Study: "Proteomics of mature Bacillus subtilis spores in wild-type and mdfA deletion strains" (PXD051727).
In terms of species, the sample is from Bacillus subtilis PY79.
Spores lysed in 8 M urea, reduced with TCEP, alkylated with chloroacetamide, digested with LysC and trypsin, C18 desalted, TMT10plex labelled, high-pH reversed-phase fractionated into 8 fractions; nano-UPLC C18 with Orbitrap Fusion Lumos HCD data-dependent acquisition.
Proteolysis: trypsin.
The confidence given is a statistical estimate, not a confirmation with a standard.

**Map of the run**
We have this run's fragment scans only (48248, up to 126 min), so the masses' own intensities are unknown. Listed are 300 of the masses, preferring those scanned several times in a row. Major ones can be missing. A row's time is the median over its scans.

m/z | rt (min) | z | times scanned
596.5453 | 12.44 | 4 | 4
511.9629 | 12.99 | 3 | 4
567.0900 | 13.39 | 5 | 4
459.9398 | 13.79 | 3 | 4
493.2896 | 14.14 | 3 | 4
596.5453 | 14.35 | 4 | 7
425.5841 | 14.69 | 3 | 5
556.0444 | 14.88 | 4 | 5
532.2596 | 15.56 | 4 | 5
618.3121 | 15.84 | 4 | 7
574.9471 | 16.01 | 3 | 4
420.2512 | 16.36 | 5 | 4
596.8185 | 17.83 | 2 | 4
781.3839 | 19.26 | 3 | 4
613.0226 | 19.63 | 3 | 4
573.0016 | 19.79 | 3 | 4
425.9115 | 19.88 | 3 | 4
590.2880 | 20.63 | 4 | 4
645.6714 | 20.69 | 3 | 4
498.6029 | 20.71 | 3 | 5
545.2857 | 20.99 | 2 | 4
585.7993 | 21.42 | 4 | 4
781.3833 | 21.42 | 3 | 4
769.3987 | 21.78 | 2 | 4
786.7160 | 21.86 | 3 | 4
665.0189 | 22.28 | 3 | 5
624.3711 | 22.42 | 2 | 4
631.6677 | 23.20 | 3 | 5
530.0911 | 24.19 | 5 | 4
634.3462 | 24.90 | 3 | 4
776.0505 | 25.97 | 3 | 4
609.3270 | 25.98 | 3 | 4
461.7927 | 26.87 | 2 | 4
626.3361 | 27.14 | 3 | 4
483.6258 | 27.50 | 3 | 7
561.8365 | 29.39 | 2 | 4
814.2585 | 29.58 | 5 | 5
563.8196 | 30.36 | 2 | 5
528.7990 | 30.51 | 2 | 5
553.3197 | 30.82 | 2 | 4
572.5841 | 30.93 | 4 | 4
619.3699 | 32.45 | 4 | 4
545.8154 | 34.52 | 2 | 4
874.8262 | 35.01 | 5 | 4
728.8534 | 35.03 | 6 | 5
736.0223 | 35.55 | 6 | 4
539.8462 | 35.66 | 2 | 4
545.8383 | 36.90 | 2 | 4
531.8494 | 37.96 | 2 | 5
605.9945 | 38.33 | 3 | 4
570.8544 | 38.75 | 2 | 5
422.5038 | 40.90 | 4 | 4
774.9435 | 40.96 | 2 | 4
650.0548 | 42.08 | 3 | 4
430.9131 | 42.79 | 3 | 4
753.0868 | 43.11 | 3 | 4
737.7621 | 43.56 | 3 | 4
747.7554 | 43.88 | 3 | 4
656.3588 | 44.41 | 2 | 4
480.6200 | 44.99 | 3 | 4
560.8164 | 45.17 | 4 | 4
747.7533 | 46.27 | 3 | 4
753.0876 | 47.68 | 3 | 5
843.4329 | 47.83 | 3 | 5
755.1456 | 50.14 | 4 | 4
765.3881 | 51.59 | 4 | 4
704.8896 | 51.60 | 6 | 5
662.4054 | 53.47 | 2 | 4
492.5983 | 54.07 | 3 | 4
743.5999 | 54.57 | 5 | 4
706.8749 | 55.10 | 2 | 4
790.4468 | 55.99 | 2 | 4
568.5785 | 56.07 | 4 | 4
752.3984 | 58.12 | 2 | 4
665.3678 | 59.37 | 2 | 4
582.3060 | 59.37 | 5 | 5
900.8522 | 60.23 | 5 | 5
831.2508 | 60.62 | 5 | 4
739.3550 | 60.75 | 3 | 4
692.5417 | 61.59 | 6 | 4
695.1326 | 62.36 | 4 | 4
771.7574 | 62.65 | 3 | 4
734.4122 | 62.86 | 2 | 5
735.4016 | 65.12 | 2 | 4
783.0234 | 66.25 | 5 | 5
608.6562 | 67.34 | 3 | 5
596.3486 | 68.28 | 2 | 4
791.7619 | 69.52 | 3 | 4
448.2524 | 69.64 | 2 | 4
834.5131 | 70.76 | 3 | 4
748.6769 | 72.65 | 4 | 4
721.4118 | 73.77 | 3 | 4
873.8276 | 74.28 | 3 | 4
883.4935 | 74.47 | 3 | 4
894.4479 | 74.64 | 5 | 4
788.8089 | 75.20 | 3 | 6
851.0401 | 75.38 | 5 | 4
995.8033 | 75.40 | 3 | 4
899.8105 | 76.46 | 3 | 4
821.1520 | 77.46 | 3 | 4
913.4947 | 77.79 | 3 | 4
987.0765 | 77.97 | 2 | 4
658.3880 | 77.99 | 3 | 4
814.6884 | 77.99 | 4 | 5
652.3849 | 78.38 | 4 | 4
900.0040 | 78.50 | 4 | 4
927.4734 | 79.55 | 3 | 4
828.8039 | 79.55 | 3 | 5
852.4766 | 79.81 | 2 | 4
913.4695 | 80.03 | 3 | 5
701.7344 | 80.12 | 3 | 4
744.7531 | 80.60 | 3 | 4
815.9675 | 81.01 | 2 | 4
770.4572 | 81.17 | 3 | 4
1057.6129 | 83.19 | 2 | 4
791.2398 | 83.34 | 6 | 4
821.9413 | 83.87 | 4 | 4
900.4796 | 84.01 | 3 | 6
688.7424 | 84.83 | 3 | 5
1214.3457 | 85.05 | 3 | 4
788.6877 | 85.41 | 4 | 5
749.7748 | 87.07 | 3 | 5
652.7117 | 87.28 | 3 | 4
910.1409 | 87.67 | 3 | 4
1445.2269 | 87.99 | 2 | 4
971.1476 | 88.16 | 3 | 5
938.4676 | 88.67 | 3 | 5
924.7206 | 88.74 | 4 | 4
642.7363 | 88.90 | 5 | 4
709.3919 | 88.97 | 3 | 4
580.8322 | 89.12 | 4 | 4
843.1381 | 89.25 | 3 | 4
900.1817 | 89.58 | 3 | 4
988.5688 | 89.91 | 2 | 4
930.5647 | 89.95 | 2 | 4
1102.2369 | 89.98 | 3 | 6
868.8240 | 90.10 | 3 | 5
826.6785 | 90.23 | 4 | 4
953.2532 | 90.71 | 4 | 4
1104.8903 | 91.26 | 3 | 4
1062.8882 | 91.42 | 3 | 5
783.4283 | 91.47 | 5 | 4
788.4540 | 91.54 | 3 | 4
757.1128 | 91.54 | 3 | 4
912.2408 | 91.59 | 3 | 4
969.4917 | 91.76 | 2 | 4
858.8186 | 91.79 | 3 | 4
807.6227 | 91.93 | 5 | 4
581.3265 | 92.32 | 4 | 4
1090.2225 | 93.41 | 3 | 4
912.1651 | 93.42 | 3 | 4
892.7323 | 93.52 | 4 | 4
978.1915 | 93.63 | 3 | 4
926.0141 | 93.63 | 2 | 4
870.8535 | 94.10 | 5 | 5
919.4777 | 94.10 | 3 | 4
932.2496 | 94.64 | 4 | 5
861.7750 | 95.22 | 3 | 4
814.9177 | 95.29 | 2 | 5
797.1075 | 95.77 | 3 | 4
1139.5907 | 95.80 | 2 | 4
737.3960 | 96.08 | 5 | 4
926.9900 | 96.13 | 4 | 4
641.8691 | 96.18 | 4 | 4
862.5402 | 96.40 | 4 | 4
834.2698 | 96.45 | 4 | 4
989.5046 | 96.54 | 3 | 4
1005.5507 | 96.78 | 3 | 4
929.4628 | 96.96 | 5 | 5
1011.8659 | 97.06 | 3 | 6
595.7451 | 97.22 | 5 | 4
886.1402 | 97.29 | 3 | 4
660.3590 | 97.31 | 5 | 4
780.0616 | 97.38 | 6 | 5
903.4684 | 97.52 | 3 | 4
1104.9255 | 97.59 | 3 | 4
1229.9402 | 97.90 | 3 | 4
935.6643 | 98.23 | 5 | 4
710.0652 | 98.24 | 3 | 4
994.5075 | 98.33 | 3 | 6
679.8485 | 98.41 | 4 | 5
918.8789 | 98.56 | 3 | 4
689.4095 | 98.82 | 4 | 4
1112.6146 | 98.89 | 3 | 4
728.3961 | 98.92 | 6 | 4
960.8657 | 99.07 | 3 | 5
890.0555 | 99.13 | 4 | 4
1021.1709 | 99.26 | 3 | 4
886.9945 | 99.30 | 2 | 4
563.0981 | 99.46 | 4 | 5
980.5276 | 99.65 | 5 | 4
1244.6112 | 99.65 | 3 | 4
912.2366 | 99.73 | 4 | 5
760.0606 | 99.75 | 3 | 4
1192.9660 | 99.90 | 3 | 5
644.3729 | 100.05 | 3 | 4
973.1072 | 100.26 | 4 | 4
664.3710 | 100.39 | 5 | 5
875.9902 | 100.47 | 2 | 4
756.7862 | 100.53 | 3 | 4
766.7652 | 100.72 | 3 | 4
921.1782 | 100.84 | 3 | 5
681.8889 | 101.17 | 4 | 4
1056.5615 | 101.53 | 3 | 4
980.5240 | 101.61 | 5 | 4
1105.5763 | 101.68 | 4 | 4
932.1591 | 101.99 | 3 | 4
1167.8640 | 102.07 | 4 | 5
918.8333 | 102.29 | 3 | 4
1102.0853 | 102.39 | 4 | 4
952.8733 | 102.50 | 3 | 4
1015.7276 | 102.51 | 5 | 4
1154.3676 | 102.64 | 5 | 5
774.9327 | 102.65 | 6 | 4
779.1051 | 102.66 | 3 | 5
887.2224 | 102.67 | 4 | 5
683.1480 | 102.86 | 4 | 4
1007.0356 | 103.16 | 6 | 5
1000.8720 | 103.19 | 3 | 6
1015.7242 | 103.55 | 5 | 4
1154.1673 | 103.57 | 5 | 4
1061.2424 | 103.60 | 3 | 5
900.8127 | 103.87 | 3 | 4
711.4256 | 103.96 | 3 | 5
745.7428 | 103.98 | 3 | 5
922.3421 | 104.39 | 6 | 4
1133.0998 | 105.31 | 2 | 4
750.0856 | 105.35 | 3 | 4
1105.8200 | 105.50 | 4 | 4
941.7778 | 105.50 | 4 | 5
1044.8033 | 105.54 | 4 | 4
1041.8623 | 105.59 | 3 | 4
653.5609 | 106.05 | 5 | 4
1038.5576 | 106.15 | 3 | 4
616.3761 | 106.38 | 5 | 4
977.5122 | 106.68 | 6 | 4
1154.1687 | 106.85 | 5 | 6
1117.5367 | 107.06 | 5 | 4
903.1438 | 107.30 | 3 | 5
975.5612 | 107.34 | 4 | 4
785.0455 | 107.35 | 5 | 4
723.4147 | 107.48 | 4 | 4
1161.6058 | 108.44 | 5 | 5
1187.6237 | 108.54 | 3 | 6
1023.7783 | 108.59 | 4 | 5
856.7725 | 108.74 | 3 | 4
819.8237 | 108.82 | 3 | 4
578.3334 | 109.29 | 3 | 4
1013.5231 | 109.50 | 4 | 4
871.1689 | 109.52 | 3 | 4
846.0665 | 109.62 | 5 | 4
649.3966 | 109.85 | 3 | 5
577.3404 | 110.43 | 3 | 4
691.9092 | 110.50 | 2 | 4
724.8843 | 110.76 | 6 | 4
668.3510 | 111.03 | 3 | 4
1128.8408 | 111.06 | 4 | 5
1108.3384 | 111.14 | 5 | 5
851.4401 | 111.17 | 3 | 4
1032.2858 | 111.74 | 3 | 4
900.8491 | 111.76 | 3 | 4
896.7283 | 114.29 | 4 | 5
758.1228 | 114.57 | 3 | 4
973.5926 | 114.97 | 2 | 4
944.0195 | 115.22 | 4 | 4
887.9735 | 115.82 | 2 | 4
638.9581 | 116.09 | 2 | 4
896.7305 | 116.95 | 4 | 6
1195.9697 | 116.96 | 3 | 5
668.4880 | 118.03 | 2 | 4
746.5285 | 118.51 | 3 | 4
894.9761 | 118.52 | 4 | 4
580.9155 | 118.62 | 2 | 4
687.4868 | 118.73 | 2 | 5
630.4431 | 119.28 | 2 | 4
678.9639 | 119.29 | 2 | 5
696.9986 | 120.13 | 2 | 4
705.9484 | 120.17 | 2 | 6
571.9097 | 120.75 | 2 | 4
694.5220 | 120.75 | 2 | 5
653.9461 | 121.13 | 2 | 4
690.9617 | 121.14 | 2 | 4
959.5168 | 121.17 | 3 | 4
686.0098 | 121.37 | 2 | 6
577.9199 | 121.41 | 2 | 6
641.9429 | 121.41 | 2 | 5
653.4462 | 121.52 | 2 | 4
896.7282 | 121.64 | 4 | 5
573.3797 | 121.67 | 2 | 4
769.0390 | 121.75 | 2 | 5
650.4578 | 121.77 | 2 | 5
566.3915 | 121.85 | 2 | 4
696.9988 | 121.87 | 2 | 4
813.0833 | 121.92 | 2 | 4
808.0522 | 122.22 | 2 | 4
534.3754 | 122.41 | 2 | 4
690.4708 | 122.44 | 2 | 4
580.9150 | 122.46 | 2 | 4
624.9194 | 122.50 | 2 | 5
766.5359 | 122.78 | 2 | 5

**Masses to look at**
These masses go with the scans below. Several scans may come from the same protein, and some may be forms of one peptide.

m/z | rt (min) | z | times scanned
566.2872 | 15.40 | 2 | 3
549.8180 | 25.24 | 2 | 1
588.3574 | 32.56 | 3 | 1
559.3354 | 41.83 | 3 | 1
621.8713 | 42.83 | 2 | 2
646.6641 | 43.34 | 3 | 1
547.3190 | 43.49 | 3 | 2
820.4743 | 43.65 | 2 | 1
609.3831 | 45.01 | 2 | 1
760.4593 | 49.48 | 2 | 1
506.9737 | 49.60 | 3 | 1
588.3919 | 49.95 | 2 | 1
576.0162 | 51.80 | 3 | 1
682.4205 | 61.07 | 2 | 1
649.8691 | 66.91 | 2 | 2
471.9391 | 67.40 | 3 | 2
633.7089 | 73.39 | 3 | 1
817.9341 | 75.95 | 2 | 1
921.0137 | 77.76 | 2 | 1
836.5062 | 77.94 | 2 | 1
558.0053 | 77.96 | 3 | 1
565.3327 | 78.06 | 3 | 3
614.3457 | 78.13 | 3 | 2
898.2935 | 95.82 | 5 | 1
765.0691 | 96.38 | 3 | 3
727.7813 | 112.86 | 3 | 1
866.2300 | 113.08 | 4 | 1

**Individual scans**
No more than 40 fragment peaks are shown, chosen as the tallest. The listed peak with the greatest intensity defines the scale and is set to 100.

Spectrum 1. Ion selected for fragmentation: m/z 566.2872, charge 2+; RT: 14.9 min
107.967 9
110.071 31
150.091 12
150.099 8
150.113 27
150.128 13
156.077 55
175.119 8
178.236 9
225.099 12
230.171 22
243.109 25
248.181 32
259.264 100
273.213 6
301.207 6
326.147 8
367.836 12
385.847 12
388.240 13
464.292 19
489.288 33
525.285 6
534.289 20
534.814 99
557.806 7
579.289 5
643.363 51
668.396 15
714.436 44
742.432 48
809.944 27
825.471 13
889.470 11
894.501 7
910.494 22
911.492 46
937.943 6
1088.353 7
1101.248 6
Plausible peptides: {"(tmt)-ASTPGVM(ox)SH": 0.99}
Assignments: y1 156.08, b5 643.36, b6 742.43, a6 714.44, b3 489.29, Imm-H 110.07, y2 243.11, intact tag 230.17, p-CH4SO^2 534.29, b2 388.24, b7-CH4SO 825.47, y2-H2O 225.10, b7 889.47, y3-CH4SO 326.15, b1 301.21, a1 273.21, y6-CH4SO 579.29

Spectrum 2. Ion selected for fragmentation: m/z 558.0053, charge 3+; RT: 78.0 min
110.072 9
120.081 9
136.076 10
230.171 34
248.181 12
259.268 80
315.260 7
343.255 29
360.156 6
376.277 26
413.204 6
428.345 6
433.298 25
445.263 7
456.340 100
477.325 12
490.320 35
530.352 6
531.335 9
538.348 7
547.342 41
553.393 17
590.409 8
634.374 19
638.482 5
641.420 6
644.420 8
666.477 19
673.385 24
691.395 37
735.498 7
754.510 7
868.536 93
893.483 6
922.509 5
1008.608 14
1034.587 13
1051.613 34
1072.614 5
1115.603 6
Plausible peptides: {"(tmt)-LLPLSDLGSGGGK(tmt)": 0.99}
Assignments: b2 456.34, b6 868.54, y4 547.34, y6 691.40, y3 490.32, intact tag 230.17, b1 343.26, y1 376.28, y2 433.30, y6-H2O 673.39, b4 666.48, y5 634.37, b3 553.39, a1 315.26, b5-H2O 735.50, a2 428.35, int(PLSD) 413.20, a4 638.48
Further peaks fit a co-eluting peptide: (tmt)-TISLYDTIILHR, 3+, precursor 558.67. Ions: b3 531.34, y4 538.35, b4 644.42, b6 922.51

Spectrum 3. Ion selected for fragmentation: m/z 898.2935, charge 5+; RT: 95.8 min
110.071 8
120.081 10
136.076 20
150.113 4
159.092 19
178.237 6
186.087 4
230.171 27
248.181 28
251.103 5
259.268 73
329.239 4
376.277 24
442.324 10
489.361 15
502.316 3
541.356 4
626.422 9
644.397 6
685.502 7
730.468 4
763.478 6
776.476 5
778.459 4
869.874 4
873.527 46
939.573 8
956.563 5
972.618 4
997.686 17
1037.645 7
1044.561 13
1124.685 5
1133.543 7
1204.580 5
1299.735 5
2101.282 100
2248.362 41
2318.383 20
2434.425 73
Plausible peptides: {"(tmt)-VK(tmt)PLTPPDRPVLSIEFAN(deam)YGQAEWANLM(ox)PGTEIK(tmt) with an M+1 precursor": 0.40, "(tmt)-VK(tmt)PLTPPDRPVLSIEFANYGQAEWAN(deam)LM(ox)PGTEIK(tmt) with an M+1 precursor": 0.20, "(tmt)-VK(tmt)PLTPPDRPVLSIEFANYGQAEWANLM(ox)PGTEIK(tmt) with an M+2 precursor": 0.20, "(tmt)-VK(tmt)PLTPPDRPVLSIEFANYGQ(deam)AEWANLM(ox)PGTEIK(tmt) with an M+1 precursor": 0.05}
Assignments, taking the likeliest candidate: b15 2101.28, b18 2434.43, y6 873.53, b16 2248.36, intact tag 230.17, y1 376.28, Imm-Y 136.08, Imm-W 159.09, b5 997.69, y2 489.36, Imm-F 120.08, b16^2 1124.69, y7-CH4SO 956.56, y5 776.48, int(GQ) 186.09, b1 329.24

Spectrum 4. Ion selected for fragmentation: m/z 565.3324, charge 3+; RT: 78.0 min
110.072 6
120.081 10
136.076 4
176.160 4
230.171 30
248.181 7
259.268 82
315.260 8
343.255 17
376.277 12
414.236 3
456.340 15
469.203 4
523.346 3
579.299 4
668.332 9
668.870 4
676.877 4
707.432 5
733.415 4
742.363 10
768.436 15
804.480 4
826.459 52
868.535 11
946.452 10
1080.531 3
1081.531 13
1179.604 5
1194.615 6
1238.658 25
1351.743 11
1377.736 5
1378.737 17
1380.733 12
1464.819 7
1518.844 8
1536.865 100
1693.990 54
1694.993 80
Plausible peptides: {"(tmt)-LLPLSDLGSGGGK(tmt), carrying a sodium ion in place of a proton (+21.982 Da) at an undetermined site": 0.30}
Assignments: p+i 1694.99, p 1693.99, intact tag 230.17, y11 1238.66, b1 343.26, b2 456.34, y1 376.28, y12 1351.74, a1 315.26, y7 804.48

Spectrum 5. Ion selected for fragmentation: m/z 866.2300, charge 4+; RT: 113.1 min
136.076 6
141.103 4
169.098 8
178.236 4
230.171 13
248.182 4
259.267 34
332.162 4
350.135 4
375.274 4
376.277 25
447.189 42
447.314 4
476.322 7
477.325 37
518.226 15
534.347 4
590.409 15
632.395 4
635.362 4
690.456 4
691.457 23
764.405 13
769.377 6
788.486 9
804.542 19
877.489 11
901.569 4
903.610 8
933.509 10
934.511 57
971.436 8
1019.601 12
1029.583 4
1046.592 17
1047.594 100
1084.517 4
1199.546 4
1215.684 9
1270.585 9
Plausible peptides: {"(tmt)-AGM(ox)TYSDIDAIAVTEGPGLVGALLIGVNAAK(tmt)": 0.90}
Assignments: y1 376.28, intact tag 230.17, y6 788.49, b10 1270.59, b7 971.44, b5 769.38, Imm-Y 136.08, y2 447.31, y7 901.57, y4 632.40, b8 1084.52, b9 1199.55

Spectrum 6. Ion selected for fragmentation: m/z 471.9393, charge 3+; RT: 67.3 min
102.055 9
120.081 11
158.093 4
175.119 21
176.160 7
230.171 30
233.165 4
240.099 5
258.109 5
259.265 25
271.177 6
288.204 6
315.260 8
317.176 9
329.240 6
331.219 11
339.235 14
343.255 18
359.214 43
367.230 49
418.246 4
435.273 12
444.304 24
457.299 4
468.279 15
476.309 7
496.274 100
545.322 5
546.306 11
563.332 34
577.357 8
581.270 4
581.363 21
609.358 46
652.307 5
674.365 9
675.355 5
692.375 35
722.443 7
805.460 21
Plausible peptides: {"(tmt)-HELLEQFLR": 0.99}
Assignments: b2 496.27, b1 367.23, b3 609.36, y5 692.38, y4 563.33, intact tag 230.17, y1 175.12, a3 581.36, y6 805.46, a2 468.28, a1 339.24, y3 435.27, y4-NH3 546.31, Imm-F 120.08, Imm-E 102.06, y5-H2O 674.37, b4 722.44, y2-NH3 271.18, y2 288.20, y4-H2O 545.32, y5-NH3 675.36, int(EQ) 258.11, int(EQ-H2O) 240.10, y3-NH3 418.25, y1-NH3 158.09

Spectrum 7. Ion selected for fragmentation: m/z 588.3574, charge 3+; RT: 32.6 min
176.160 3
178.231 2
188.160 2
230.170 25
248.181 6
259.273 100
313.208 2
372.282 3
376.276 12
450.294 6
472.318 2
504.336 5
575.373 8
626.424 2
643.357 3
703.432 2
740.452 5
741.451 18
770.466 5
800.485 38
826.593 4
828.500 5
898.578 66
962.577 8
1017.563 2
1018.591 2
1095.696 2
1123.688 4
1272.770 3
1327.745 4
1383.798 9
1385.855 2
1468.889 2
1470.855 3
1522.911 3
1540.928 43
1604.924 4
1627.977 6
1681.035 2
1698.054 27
Plausible peptides: {"(tmt)-M(ox)LK(tmt)DPQAQK(tmt) with an M+1 precursor": 0.99}
Assignments: b4-CH4SO 898.58, y5 800.49, intact tag 230.17, y1 376.28, y3 575.37, b4 962.58, y2 504.34, b6-CH4SO 1123.69, y7 1272.77, y8 1385.86, y4 703.43

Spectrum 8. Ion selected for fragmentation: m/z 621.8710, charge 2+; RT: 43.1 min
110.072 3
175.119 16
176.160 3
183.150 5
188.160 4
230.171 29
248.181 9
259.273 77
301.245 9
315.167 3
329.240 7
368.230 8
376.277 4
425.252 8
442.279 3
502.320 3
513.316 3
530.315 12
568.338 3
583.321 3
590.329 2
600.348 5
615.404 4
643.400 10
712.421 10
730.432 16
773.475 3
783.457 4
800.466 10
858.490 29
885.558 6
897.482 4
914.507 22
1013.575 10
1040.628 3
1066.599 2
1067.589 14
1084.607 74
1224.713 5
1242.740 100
Plausible peptides: {"(tmt)-VNSISAGPIR": 0.99}
Assignments: p 1242.74, intact tag 230.17, b7 858.49, y9 914.51, b5 730.43, y1 175.12, b3 530.32, y8 800.47, b5-H2O 712.42, b4 643.40, a1 301.25, y3-NH3 368.23, y4-NH3 425.25, b1 329.24, y6 600.35, a4 615.40, y9-NH3 897.48, b6-H2O 783.46, int(NSI) 315.17, y4 442.28, y5 513.32, y6-NH3 583.32, a3 502.32

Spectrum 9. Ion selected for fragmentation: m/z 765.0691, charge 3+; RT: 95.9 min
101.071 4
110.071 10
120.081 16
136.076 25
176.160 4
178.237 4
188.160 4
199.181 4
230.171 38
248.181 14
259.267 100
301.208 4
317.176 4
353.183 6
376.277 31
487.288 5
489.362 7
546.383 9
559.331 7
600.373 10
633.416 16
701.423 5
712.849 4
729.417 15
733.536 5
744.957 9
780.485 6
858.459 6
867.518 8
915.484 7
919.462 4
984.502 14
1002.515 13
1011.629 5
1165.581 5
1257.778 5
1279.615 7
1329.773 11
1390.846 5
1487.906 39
Plausible peptides: {"(tmt)-AWLEEGSYNFSFSGLK(tmt)": 0.99}
Assignments: intact tag 230.17, y1 376.28, Imm-Y 136.08, y4 633.42, Imm-F 120.08, b4 729.42, b7-H2O 984.50, b7 1002.52, b3 600.37, y3 546.38, y6 867.52, b9 1279.62, y2 489.36, b6 915.48, y5 780.49, b5 858.46, b8 1165.58, a4 701.42, b2 487.29, b1 301.21

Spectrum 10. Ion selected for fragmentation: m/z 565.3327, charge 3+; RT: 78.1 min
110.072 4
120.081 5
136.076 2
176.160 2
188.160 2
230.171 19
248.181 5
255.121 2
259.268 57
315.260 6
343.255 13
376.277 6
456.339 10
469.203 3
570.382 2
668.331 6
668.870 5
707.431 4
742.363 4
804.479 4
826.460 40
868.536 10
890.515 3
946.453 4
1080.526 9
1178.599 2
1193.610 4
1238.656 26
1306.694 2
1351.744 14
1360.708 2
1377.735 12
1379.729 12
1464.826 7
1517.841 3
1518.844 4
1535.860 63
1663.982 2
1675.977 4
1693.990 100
Plausible peptides: {"(tmt)-LLPLSDLGSGGGK(tmt) and a sodium ion in place of a proton (+21.982 Da), position not fixed by the fragments": 0.35}
Assignments: p 1693.99, y11 1238.66, intact tag 230.17, y12 1351.74, b1 343.26, b2 456.34, y1 376.28, a1 315.26, y7 804.48, b6 890.52

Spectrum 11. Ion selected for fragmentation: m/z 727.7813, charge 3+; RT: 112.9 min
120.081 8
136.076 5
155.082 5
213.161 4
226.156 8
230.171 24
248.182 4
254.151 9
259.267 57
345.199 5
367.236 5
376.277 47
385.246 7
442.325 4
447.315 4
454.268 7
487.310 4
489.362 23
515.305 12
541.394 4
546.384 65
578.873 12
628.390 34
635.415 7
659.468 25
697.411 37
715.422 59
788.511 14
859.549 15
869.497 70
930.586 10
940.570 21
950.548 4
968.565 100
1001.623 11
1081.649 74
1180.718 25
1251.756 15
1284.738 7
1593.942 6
Plausible peptides: {"(tmt)-DGLLSPGVLVAAAELGIK(tmt)": 0.99}
Assignments: b8 968.57, b9 1081.65, b7 869.50, y3 546.38, b5 715.42, y1 376.28, b5-H2O 697.41, b4 628.39, y4 659.47, b10 1180.72, intact tag 230.17, y2 489.36, a8 940.57, y6 859.55, b11 1251.76, y5 788.51, b3 515.31, y8 1001.62, y7 930.59, int(PGV) 254.15, int(PGVL) 367.24, int(PG) 155.08, b1 345.20, int(VL) 213.16, a3 487.31, b8-H2O 950.55

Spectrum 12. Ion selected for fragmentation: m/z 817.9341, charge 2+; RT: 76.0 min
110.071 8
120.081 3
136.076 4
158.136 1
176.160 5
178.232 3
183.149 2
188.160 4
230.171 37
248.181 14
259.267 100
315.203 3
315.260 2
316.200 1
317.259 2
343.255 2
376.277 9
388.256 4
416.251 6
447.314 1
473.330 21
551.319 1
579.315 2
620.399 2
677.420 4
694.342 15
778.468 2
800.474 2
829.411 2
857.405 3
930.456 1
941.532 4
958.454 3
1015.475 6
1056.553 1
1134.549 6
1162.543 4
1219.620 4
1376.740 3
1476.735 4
Plausible peptides: {"(tmt)-WYDYTGFPK(tmt)": 0.99}
Assignments: intact tag 230.17, y2 473.33, b3 694.34, y1 376.28, b1 416.25, a7 1134.55, b6 1015.48, Imm-Y 136.08, y6 941.53, a1 388.26, y4 677.42, b7 1162.54, y8 1219.62, b4 857.41, b5 958.45, Imm-F 120.08, b2 579.32, y5 778.47, y3 620.40, a4 829.41, y7 1056.55, a2 551.32, a5 930.46

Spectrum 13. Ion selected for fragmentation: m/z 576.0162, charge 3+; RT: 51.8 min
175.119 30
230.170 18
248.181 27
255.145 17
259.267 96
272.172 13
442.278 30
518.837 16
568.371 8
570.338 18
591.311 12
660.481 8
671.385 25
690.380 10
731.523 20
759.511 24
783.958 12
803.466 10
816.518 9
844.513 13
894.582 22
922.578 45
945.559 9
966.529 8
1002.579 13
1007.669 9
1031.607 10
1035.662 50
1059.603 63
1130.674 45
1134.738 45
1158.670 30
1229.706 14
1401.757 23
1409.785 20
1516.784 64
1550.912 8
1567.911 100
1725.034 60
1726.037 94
Plausible peptides: {"(tmt)-K(tmt)TAYLVITSDR with an M+1 precursor": 0.99}
Assignments: p+i 1726.04, p 1725.03, b5 1035.66, b4 922.58, b6 1134.74, y1 175.12, b3 759.51, a4 894.58, a3 731.52, intact tag 230.17, y5 591.31, y7 803.47, y6 690.38, a5 1007.67, y8 966.53, b10 1550.91, a2 660.48

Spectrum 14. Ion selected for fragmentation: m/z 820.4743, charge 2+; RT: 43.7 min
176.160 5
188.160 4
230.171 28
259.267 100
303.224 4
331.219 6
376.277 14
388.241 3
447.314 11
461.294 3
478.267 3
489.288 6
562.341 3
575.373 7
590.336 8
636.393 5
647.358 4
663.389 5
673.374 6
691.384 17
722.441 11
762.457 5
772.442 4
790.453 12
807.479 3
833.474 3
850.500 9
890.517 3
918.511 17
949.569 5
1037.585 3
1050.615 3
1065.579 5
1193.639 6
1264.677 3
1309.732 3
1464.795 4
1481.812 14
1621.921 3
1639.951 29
Plausible peptides: {"(tmt)-TGTTTVQFQAK(tmt)": 0.99}
Assignments: p 1639.95, intact tag 230.17, b5 691.38, b7 918.51, y1 376.28, b6 790.45, y4 722.44, y2 447.31, y5 850.50, b4 590.34, y3 575.37, b5-H2O 673.37, b1 331.22, b3 489.29, b9 1193.64, b8 1065.58, a6 762.46, a5 663.39, y6 949.57, a1 303.22, b6-H2O 772.44, a8 1037.59, a7 890.52, y7 1050.62, a3 461.29, b2 388.24, y10 1309.73, y5-NH3 833.47, b10 1264.68, a4 562.34

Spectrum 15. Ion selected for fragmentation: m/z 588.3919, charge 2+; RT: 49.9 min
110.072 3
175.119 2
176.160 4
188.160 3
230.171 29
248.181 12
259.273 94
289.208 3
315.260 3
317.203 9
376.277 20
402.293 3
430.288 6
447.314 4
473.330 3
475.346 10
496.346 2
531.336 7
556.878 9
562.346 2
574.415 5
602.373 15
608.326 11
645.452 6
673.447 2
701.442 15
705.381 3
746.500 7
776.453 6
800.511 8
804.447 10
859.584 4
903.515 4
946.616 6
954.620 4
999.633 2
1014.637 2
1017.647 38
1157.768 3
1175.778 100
Plausible peptides: {"(tmt)-SLTAVVK(tmt)": 0.99}
Assignments: p 1175.78, intact tag 230.17, y1 376.28, b4 602.37, b5 701.44, y2 475.35, b1 317.20, b6 800.51, b3 531.34, y5 746.50, b2 430.29, y4 645.45, y3 574.42, y6 859.58, a2 402.29, a1 289.21, a5 673.45

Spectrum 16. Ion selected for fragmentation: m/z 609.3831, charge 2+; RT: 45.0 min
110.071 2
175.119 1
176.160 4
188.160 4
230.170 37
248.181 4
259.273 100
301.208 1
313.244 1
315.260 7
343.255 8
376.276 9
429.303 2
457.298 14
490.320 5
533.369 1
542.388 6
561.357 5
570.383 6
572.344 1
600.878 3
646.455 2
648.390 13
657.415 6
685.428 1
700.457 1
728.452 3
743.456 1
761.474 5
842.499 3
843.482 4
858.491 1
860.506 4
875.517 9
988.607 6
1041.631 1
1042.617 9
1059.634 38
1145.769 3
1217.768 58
Plausible peptides: {"(tmt)-LNISANK(tmt)": 0.99}
Assignments: p 1217.77, intact tag 230.17, b2 457.30, y4 648.39, y6 875.52, y1 376.28, b1 343.26, a1 315.26, a3 542.39, b3 570.38, b4 657.42, y3 561.36, y2 490.32, y5 761.47, b5 728.45, p-NH3^2 600.88, b6 842.50, a2 429.30, y6-NH3 858.49, y5-H2O 743.46, a5 700.46

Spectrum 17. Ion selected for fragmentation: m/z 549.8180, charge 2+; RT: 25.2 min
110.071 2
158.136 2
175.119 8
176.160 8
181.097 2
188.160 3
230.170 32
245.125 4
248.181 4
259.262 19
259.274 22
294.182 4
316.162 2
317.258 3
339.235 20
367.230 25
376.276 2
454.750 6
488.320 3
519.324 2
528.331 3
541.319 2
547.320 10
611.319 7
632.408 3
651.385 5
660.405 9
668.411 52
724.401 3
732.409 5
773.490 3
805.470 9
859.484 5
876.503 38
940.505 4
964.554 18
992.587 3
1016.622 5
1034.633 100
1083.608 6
Plausible peptides: {"(tmt)-HPM(ox)LLSR": 0.99}
Assignments: y6-CH4SO 668.41, intact tag 230.17, b1 367.23, a1 339.24, b3-CH4SO 547.32, b4-CH4SO 660.41, y1 175.12, b3 611.32, y6 732.41, y2-NH3 245.13, b4 724.40, y4 488.32, b5-CH4SO 773.49, Imm-H 110.07

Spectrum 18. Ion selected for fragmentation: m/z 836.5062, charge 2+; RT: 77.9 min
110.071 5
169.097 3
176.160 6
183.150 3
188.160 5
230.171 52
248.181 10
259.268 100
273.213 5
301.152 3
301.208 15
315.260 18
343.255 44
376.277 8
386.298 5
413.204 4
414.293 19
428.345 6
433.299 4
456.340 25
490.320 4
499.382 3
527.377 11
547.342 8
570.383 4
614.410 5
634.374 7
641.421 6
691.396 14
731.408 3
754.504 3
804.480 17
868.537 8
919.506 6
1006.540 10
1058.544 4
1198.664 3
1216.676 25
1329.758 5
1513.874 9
The same neutral mass as scan 2, at another charge and at about the same time. The peaks in common include scan 2's b2, b6, y1, y2, y3, y4, y5 and y6.
Plausible peptides: {"(tmt)-LLPLSDLGSGGGK(tmt)": 0.99}
Assignments: intact tag 230.17, b1 343.26, y11 1216.68, b2 456.34, a1 315.26, y7 804.48, y6 691.40, y9 1006.54, b6 868.54, y1 376.28, y4 547.34, y5 634.37, a2 428.35, y8 919.51, y12 1329.76, y3 490.32, y2 433.30, int(PLSD) 413.20, y11-H2O 1198.66

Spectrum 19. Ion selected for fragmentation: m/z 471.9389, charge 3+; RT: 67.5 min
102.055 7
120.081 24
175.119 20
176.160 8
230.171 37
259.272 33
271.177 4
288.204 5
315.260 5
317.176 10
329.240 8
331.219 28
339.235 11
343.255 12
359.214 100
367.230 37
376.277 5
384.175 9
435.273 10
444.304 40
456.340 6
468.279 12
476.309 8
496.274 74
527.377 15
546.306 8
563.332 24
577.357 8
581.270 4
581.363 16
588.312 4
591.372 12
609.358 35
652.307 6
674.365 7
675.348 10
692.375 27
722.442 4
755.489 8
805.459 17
The same precursor as scan 6 and at about the same time. Shared peaks include scan 6's b3, b4, y1, y2, y3, y4, y5 and y6.
Plausible peptides: {"(tmt)-HELLEQFLR": 0.99}
Assignments: b2 496.27, intact tag 230.17, b1 367.23, b3 609.36, y5 692.38, y4 563.33, Imm-F 120.08, y1 175.12, y6 805.46, a3 581.36, a2 468.28, a1 339.24, y5-NH3 675.35, y3 435.27, y4-NH3 546.31, Imm-E 102.06, y5-H2O 674.37, y2 288.20, y2-NH3 271.18, b4 722.44

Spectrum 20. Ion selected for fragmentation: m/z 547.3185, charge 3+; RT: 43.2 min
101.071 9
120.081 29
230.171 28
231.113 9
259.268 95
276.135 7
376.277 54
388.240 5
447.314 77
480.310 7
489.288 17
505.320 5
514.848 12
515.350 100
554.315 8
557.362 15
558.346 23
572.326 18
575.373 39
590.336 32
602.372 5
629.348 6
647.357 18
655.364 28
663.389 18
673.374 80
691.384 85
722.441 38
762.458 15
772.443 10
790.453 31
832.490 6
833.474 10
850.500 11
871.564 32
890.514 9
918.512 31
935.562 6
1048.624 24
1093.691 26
The same neutral mass as scan 14, at another charge and at about the same time. Recurring here: that scan's b5, b6, b7, y1, y2, y3, y4 and y5.
Plausible peptides: {"(tmt)-TGTTTVQFQAK(tmt)": 0.99}
Assignments: b5 691.38, b5-H2O 673.37, y2 447.31, y1 376.28, y3 575.37, y4 722.44, b4 590.34, b6 790.45, b7 918.51, Imm-F 120.08, intact tag 230.17, y3-NH3 558.35, b4-H2O 572.33, a5 663.39, b3 489.29, y3-H2O 557.36, a6 762.46, y5 850.50, y5-NH3 833.47, b6-H2O 772.44, a7 890.51, Imm-Q 101.07, int(QF) 276.14, b2 388.24

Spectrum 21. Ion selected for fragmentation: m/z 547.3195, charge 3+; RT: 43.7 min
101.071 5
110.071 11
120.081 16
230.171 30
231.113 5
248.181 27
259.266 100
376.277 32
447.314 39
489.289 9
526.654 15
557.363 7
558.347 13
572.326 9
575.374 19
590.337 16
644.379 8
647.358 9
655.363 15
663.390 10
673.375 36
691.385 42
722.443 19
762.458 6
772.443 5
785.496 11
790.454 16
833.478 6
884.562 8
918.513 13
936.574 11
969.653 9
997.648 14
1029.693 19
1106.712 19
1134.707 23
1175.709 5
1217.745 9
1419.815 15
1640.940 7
Same neutral mass as scan 14, at another charge and at about the same time. The peaks in common include scan 14's b4, b5, b6, b7, y1, y2, y3 and y4.
Plausible peptides: {"(tmt)-TGTTTVQFQAK(tmt)": 0.99}
Assignments: b5 691.39, y2 447.31, b5-H2O 673.38, y1 376.28, intact tag 230.17, y3 575.37, y4 722.44, b4 590.34, b6 790.45, Imm-F 120.08, y3-NH3 558.35, b7 918.51, a5 663.39, b4-H2O 572.33, b3 489.29, y3-H2O 557.36, a6 762.46, y5-NH3 833.48, b6-H2O 772.44, Imm-Q 101.07

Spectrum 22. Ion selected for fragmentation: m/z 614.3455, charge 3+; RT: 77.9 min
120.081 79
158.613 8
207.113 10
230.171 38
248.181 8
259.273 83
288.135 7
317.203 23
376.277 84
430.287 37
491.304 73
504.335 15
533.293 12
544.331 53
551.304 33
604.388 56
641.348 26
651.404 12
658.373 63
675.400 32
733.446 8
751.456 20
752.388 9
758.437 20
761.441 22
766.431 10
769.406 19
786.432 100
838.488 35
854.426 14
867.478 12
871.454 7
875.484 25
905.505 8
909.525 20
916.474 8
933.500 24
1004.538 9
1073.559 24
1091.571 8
Plausible peptides: {"(tmt)-FSSPLNVTDFQK(tmt)": 0.99}
Assignments: y1 376.28, Imm-F 120.08, intact tag 230.17, b3 551.30, b6 875.48, b5 761.44, y2 504.34, b3-H2O 533.29, y3 651.40, y5 867.48, y4 766.43, a5 733.45

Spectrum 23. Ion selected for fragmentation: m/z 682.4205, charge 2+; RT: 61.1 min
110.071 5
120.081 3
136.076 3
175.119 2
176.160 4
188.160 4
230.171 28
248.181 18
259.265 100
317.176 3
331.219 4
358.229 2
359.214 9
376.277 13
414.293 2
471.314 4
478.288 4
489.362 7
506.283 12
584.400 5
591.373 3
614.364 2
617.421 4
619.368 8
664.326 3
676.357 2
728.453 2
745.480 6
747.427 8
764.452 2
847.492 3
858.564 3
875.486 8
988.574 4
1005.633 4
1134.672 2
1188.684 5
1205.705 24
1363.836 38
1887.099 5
Plausible peptides: {"(tmt)-EFIQQLK(tmt)": 0.99}
Assignments: p 1363.84, intact tag 230.17, y1 376.28, b2 506.28, b1 359.21, b5 875.49, b3 619.37, b4 747.43, y2 489.36, y4 745.48, y6 1005.63, y3 617.42, a2 478.29, a1 331.22, b6 988.57, a3 591.37, a5 847.49, y5 858.56, Imm-F 120.08, y4-NH3 728.45

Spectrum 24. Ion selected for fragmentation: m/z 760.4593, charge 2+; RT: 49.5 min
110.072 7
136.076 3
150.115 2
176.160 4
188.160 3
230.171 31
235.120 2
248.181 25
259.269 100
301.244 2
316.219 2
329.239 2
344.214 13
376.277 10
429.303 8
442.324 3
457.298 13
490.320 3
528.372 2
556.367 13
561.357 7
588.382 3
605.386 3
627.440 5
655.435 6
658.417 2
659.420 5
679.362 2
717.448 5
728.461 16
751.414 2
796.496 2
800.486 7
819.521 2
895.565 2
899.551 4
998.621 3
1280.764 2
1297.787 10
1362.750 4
Plausible peptides: {"(tmt)-NIVVM(ox)GVANK(tmt) with an M+1 precursor": 0.99}
Assignments: intact tag 230.17, b2 457.30, b1 344.21, b3 556.37, y1 376.28, a2 429.30, y6-CH4SO 800.49, y3 561.36, b4 655.44, y5 717.45, a4 627.44, y7-CH4SO 899.55, y2 490.32, y8-CH4SO 998.62, a3 528.37, a1 316.22

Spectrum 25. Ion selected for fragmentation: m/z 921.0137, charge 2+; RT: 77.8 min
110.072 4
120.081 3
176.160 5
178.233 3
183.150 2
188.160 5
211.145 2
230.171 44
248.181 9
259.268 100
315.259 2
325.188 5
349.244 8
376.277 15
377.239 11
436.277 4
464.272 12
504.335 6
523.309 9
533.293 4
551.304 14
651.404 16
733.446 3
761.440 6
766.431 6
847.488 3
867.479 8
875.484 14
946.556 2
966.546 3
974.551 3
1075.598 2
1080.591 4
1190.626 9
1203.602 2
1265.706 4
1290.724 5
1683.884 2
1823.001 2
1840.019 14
Same neutral mass as scan 22, at another charge and at about the same time. Shared peaks include that scan's b3, b5, b6, y1, y2, y3, y4 and y5.
Plausible peptides: {"(tmt)-FSSPLNVTDFQK(tmt)": 0.99}
Assignments: intact tag 230.17, y3 651.40, y1 376.28, b6 875.48, b3 551.30, b2 464.27, b1 377.24, b9 1190.63, a3 523.31, y5 867.48, a1 349.24, y2 504.34, b5 761.44, y4 766.43, y9 1290.72, int(PLN) 325.19, a2 436.28, b3-H2O 533.29, y7 1080.59, a5 733.45, b7 974.55, y6 966.55, Imm-F 120.08, a6 847.49, int(PL-CO) 183.15, int(PL) 211.15, a7 946.56, b8 1075.60

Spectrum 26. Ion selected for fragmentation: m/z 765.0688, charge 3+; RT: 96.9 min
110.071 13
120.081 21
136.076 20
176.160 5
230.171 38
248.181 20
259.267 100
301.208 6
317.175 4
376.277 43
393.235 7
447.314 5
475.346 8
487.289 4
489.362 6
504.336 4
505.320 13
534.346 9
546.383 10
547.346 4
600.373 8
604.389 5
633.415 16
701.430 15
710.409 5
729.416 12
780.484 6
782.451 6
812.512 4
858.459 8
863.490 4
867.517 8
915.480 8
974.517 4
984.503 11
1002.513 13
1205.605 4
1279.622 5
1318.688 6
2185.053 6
The same precursor as scan 9. The peaks in common include that scan's b7, b9, y1, y2, y3, y4, y5 and y6.
Plausible peptides: {"(tmt)-AWLEEGSYNFSFSGLK(tmt)": 0.99}
Assignments: y1 376.28, intact tag 230.17, Imm-F 120.08, Imm-Y 136.08, y4 633.42, b7 1002.51, b4 729.42, b7-H2O 984.50, y3 546.38, b3 600.37, y6 867.52, b5 858.46, b6 915.48, b1 301.21, y2 489.36, y5 780.48, b9 1279.62, a7 974.52, b2 487.29

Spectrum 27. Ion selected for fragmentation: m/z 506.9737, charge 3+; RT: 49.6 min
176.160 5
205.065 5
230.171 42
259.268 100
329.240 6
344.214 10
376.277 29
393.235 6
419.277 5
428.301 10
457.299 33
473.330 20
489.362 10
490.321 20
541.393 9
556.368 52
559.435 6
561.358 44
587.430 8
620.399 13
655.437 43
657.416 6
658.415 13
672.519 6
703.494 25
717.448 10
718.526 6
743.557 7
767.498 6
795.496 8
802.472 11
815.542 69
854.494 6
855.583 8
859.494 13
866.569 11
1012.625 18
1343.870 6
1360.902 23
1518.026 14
Plausible peptides: {"(tmt)-NIVVM(ox)GVANK(tmt)": 0.99}
Assignments: b3 556.37, y3 561.36, b4 655.44, intact tag 230.17, b2 457.30, y1 376.28, y2 490.32, b6 859.49, b5 802.47, y5 717.45, b1 344.21, b6-CH4SO 795.50

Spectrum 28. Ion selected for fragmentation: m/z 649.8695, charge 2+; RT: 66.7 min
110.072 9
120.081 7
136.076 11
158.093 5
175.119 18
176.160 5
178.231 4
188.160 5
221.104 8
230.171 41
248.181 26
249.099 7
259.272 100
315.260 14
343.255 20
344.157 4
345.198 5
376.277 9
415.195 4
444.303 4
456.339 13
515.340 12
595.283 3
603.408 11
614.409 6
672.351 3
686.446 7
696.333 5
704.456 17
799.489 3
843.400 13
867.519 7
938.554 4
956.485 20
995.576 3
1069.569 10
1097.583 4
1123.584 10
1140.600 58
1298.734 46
Plausible peptides: {"(tmt)-LIFTYAGER": 0.99}
Assignments: p 1298.73, intact tag 230.17, b1 343.26, y8 956.49, y1 175.12, b4 704.46, a1 315.26, b2 456.34, y7 843.40, b3 603.41, Imm-Y 136.08, b5 867.52, b4-H2O 686.45, Imm-F 120.08, y1-NH3 158.09, y6 696.33, y3-NH3 344.16, b6 938.55, y4-NH3 415.20, b7 995.58, y5 595.28

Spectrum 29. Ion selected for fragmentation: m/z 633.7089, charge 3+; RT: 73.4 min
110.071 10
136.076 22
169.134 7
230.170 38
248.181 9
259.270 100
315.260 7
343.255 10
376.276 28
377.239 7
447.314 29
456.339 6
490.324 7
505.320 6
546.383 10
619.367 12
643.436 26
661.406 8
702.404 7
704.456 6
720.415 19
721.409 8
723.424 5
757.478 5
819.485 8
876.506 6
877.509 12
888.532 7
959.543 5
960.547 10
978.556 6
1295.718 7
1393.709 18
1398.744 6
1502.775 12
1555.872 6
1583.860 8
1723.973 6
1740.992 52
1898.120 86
Plausible peptides: {"(tmt)-LIFTYAGERLEK(tmt) with an M+1 precursor": 0.85}
Assignments: p 1898.12, intact tag 230.17, y1 376.28, Imm-Y 136.08, b1 343.26, a1 315.26, y9 1295.72, b4 704.46, b2 456.34, y11 1555.87, y2 505.32, y4-NH3 757.48

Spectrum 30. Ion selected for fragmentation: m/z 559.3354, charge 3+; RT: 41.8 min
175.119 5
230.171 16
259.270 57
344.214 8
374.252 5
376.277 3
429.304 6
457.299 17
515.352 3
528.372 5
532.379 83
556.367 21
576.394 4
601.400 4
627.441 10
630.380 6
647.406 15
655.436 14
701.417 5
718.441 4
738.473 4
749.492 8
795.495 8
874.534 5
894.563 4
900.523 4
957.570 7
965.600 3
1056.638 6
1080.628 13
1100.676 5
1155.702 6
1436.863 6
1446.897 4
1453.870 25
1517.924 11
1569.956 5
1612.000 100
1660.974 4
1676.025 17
Against scan 27, this peptide measures about 157.09 Da heavier. Shared peaks include scan 27's b1, b2, b3 and b4. Moved by the same mass: scan 27's y2 to 647.41 (y3 here), y3 to 718.44 (y4 here), y5 to 874.53 (y6 here).
Plausible peptides: {"(tmt)-NIVVM(ox)GVAN(deam)K(tmt)R": 0.99}
Assignments: y2 532.38, b3 556.37, b2 457.30, intact tag 230.17, y3 647.41, b4 655.44, b9-CH4SO 1080.63, a4 627.44, b1 344.21, b6-CH4SO 795.50, y7-CH4SO 957.57, a2 429.30, y3-NH3 630.38, y8-CH4SO 1056.64, y9-CH4SO 1155.70, y4-NH3 701.42, y1 175.12, a3 528.37, y6 874.53, b7-CH4SO 894.56, b5-CH4SO 738.47, y4 718.44, y2-NH3 515.35, b8-CH4SO 965.60

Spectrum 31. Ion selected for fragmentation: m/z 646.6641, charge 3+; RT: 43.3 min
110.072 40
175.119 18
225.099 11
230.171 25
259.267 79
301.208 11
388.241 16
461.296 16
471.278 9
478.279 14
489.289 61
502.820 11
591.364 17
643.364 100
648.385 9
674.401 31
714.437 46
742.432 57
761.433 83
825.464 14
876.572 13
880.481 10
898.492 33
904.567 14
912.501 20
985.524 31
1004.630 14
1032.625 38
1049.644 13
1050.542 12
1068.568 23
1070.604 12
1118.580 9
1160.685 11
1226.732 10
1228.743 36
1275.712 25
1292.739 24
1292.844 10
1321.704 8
Compared with scan 1, the neutral mass is about 806.41 Da heavier. The peaks in common include that scan's b1, b2, b3, b5 and b6.
Plausible peptides: {"(tmt)-ASTPGVM(ox)SHSM(ox)IFGVR": 0.99}
Assignments: b5 643.36, y7-CH4SO 761.43, b3 489.29, b6 742.43, a6 714.44, Imm-H 110.07, y8-CH4SO 898.49, y6-CH4SO 674.40, y9-CH4SO 985.52, intact tag 230.17, b8-CH4SO 912.50, y1 175.12, y5 591.36, a3 461.30, b2 388.24, y4 478.28, b7-CH4SO 825.46, b1 301.21, b3-H2O 471.28

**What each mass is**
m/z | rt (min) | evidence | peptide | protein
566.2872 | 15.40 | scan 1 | (tmt)-ASTPGVM(ox)SH | dppA
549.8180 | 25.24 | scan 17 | (tmt)-HPM(ox)LLSR | atpG
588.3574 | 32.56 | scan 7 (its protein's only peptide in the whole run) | (tmt)-M(ox)LK(tmt)DPQAQK(tmt) with an M+1 precursor | yjlC (rests on one peptide)
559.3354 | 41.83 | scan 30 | (tmt)-NIVVM(ox)GVAN(deam)K(tmt)R | fabI
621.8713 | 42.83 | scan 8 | (tmt)-VNSISAGPIR | fabI
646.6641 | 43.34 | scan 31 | (tmt)-ASTPGVM(ox)SHSM(ox)IFGVR | dppA
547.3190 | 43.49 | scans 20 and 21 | (tmt)-TGTTTVQFQAK(tmt) | dppA
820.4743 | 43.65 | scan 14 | (tmt)-TGTTTVQFQAK(tmt) | dppA
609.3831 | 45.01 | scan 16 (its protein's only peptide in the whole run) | (tmt)-LNISANK(tmt) | asnH (rests on one peptide)
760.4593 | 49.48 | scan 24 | (tmt)-NIVVM(ox)GVANK(tmt) with an M+1 precursor | fabI
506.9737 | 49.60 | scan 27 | (tmt)-NIVVM(ox)GVANK(tmt) | fabI
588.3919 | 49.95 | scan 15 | (tmt)-SLTAVVK(tmt) | fabI
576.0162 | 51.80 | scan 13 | (tmt)-K(tmt)TAYLVITSDR with an M+1 precursor | atpG
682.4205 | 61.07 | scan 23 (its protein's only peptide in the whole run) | (tmt)-EFIQQLK(tmt) | natA (rests on one peptide)
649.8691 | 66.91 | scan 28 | (tmt)-LIFTYAGER | fabI
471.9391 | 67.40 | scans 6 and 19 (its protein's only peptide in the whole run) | (tmt)-HELLEQFLR | mntR (rests on one peptide)
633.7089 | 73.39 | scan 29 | (tmt)-LIFTYAGERLEK(tmt) with an M+1 precursor | fabI
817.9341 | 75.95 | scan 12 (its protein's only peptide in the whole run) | (tmt)-WYDYTGFPK(tmt) | dltD (rests on one peptide)
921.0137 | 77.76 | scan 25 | (tmt)-FSSPLNVTDFQK(tmt) | hisD
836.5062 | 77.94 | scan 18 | (tmt)-LLPLSDLGSGGGK(tmt) | atpG
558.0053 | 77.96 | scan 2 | (tmt)-LLPLSDLGSGGGK(tmt) | atpG
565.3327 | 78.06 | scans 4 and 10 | (tmt)-LLPLSDLGSGGGK(tmt) and a sodium ion in place of a proton (+21.982 Da), position not fixed by the fragments (only a guess) | atpG, if the peptide is right
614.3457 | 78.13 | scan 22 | (tmt)-FSSPLNVTDFQK(tmt) | hisD
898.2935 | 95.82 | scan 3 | (tmt)-VK(tmt)PLTPPDRPVLSIEFAN(deam)YGQAEWANLM(ox)PGTEIK(tmt) with an M+1 precursor (uncertain) | dppA
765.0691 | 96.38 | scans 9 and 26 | (tmt)-AWLEEGSYNFSFSGLK(tmt) | tsaD
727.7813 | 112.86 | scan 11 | (tmt)-DGLLSPGVLVAAAELGIK(tmt) | hisD
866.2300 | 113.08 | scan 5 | (tmt)-AGM(ox)TYSDIDAIAVTEGPGLVGALLIGVNAAK(tmt) | tsaD

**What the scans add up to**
- Scans 1, 3, 14, 20, 21 and 31: 4 peptides of D-aminopeptidase (dppA, P26902). These scans cover residues 107-122 and 208-252 of its 274 residues.
- Scans 2, 13, 17 and 18: 3 peptides of ATP synthase gamma chain (atpG, P37810). These scans cover residues 65-71, 75-85 and 188-200 of its 287 residues. Scans 4 and 10 may belong here too.
- Scans 5, 9 and 26: 2 peptides of tRNA N6-adenosine threonylcarbamoyltransferase (tsaD, O05518). These scans cover residues 72-102 and 204-219 of its 346 residues.
- Scans 8, 15, 24, 27, 28, 29 and 30: 6 peptides of Enoyl-[acyl-carrier-protein] reductase [NADH] FabI (fabI, P54616). These scans cover residues 9-19, 36-47, 125-131 and 186-195 of its 258 residues.
- Scans 11, 22 and 25: 2 peptides of Histidinol dehydrogenase (hisD, O34651). These scans cover residues 159-176 and 372-383 of its 427 residues.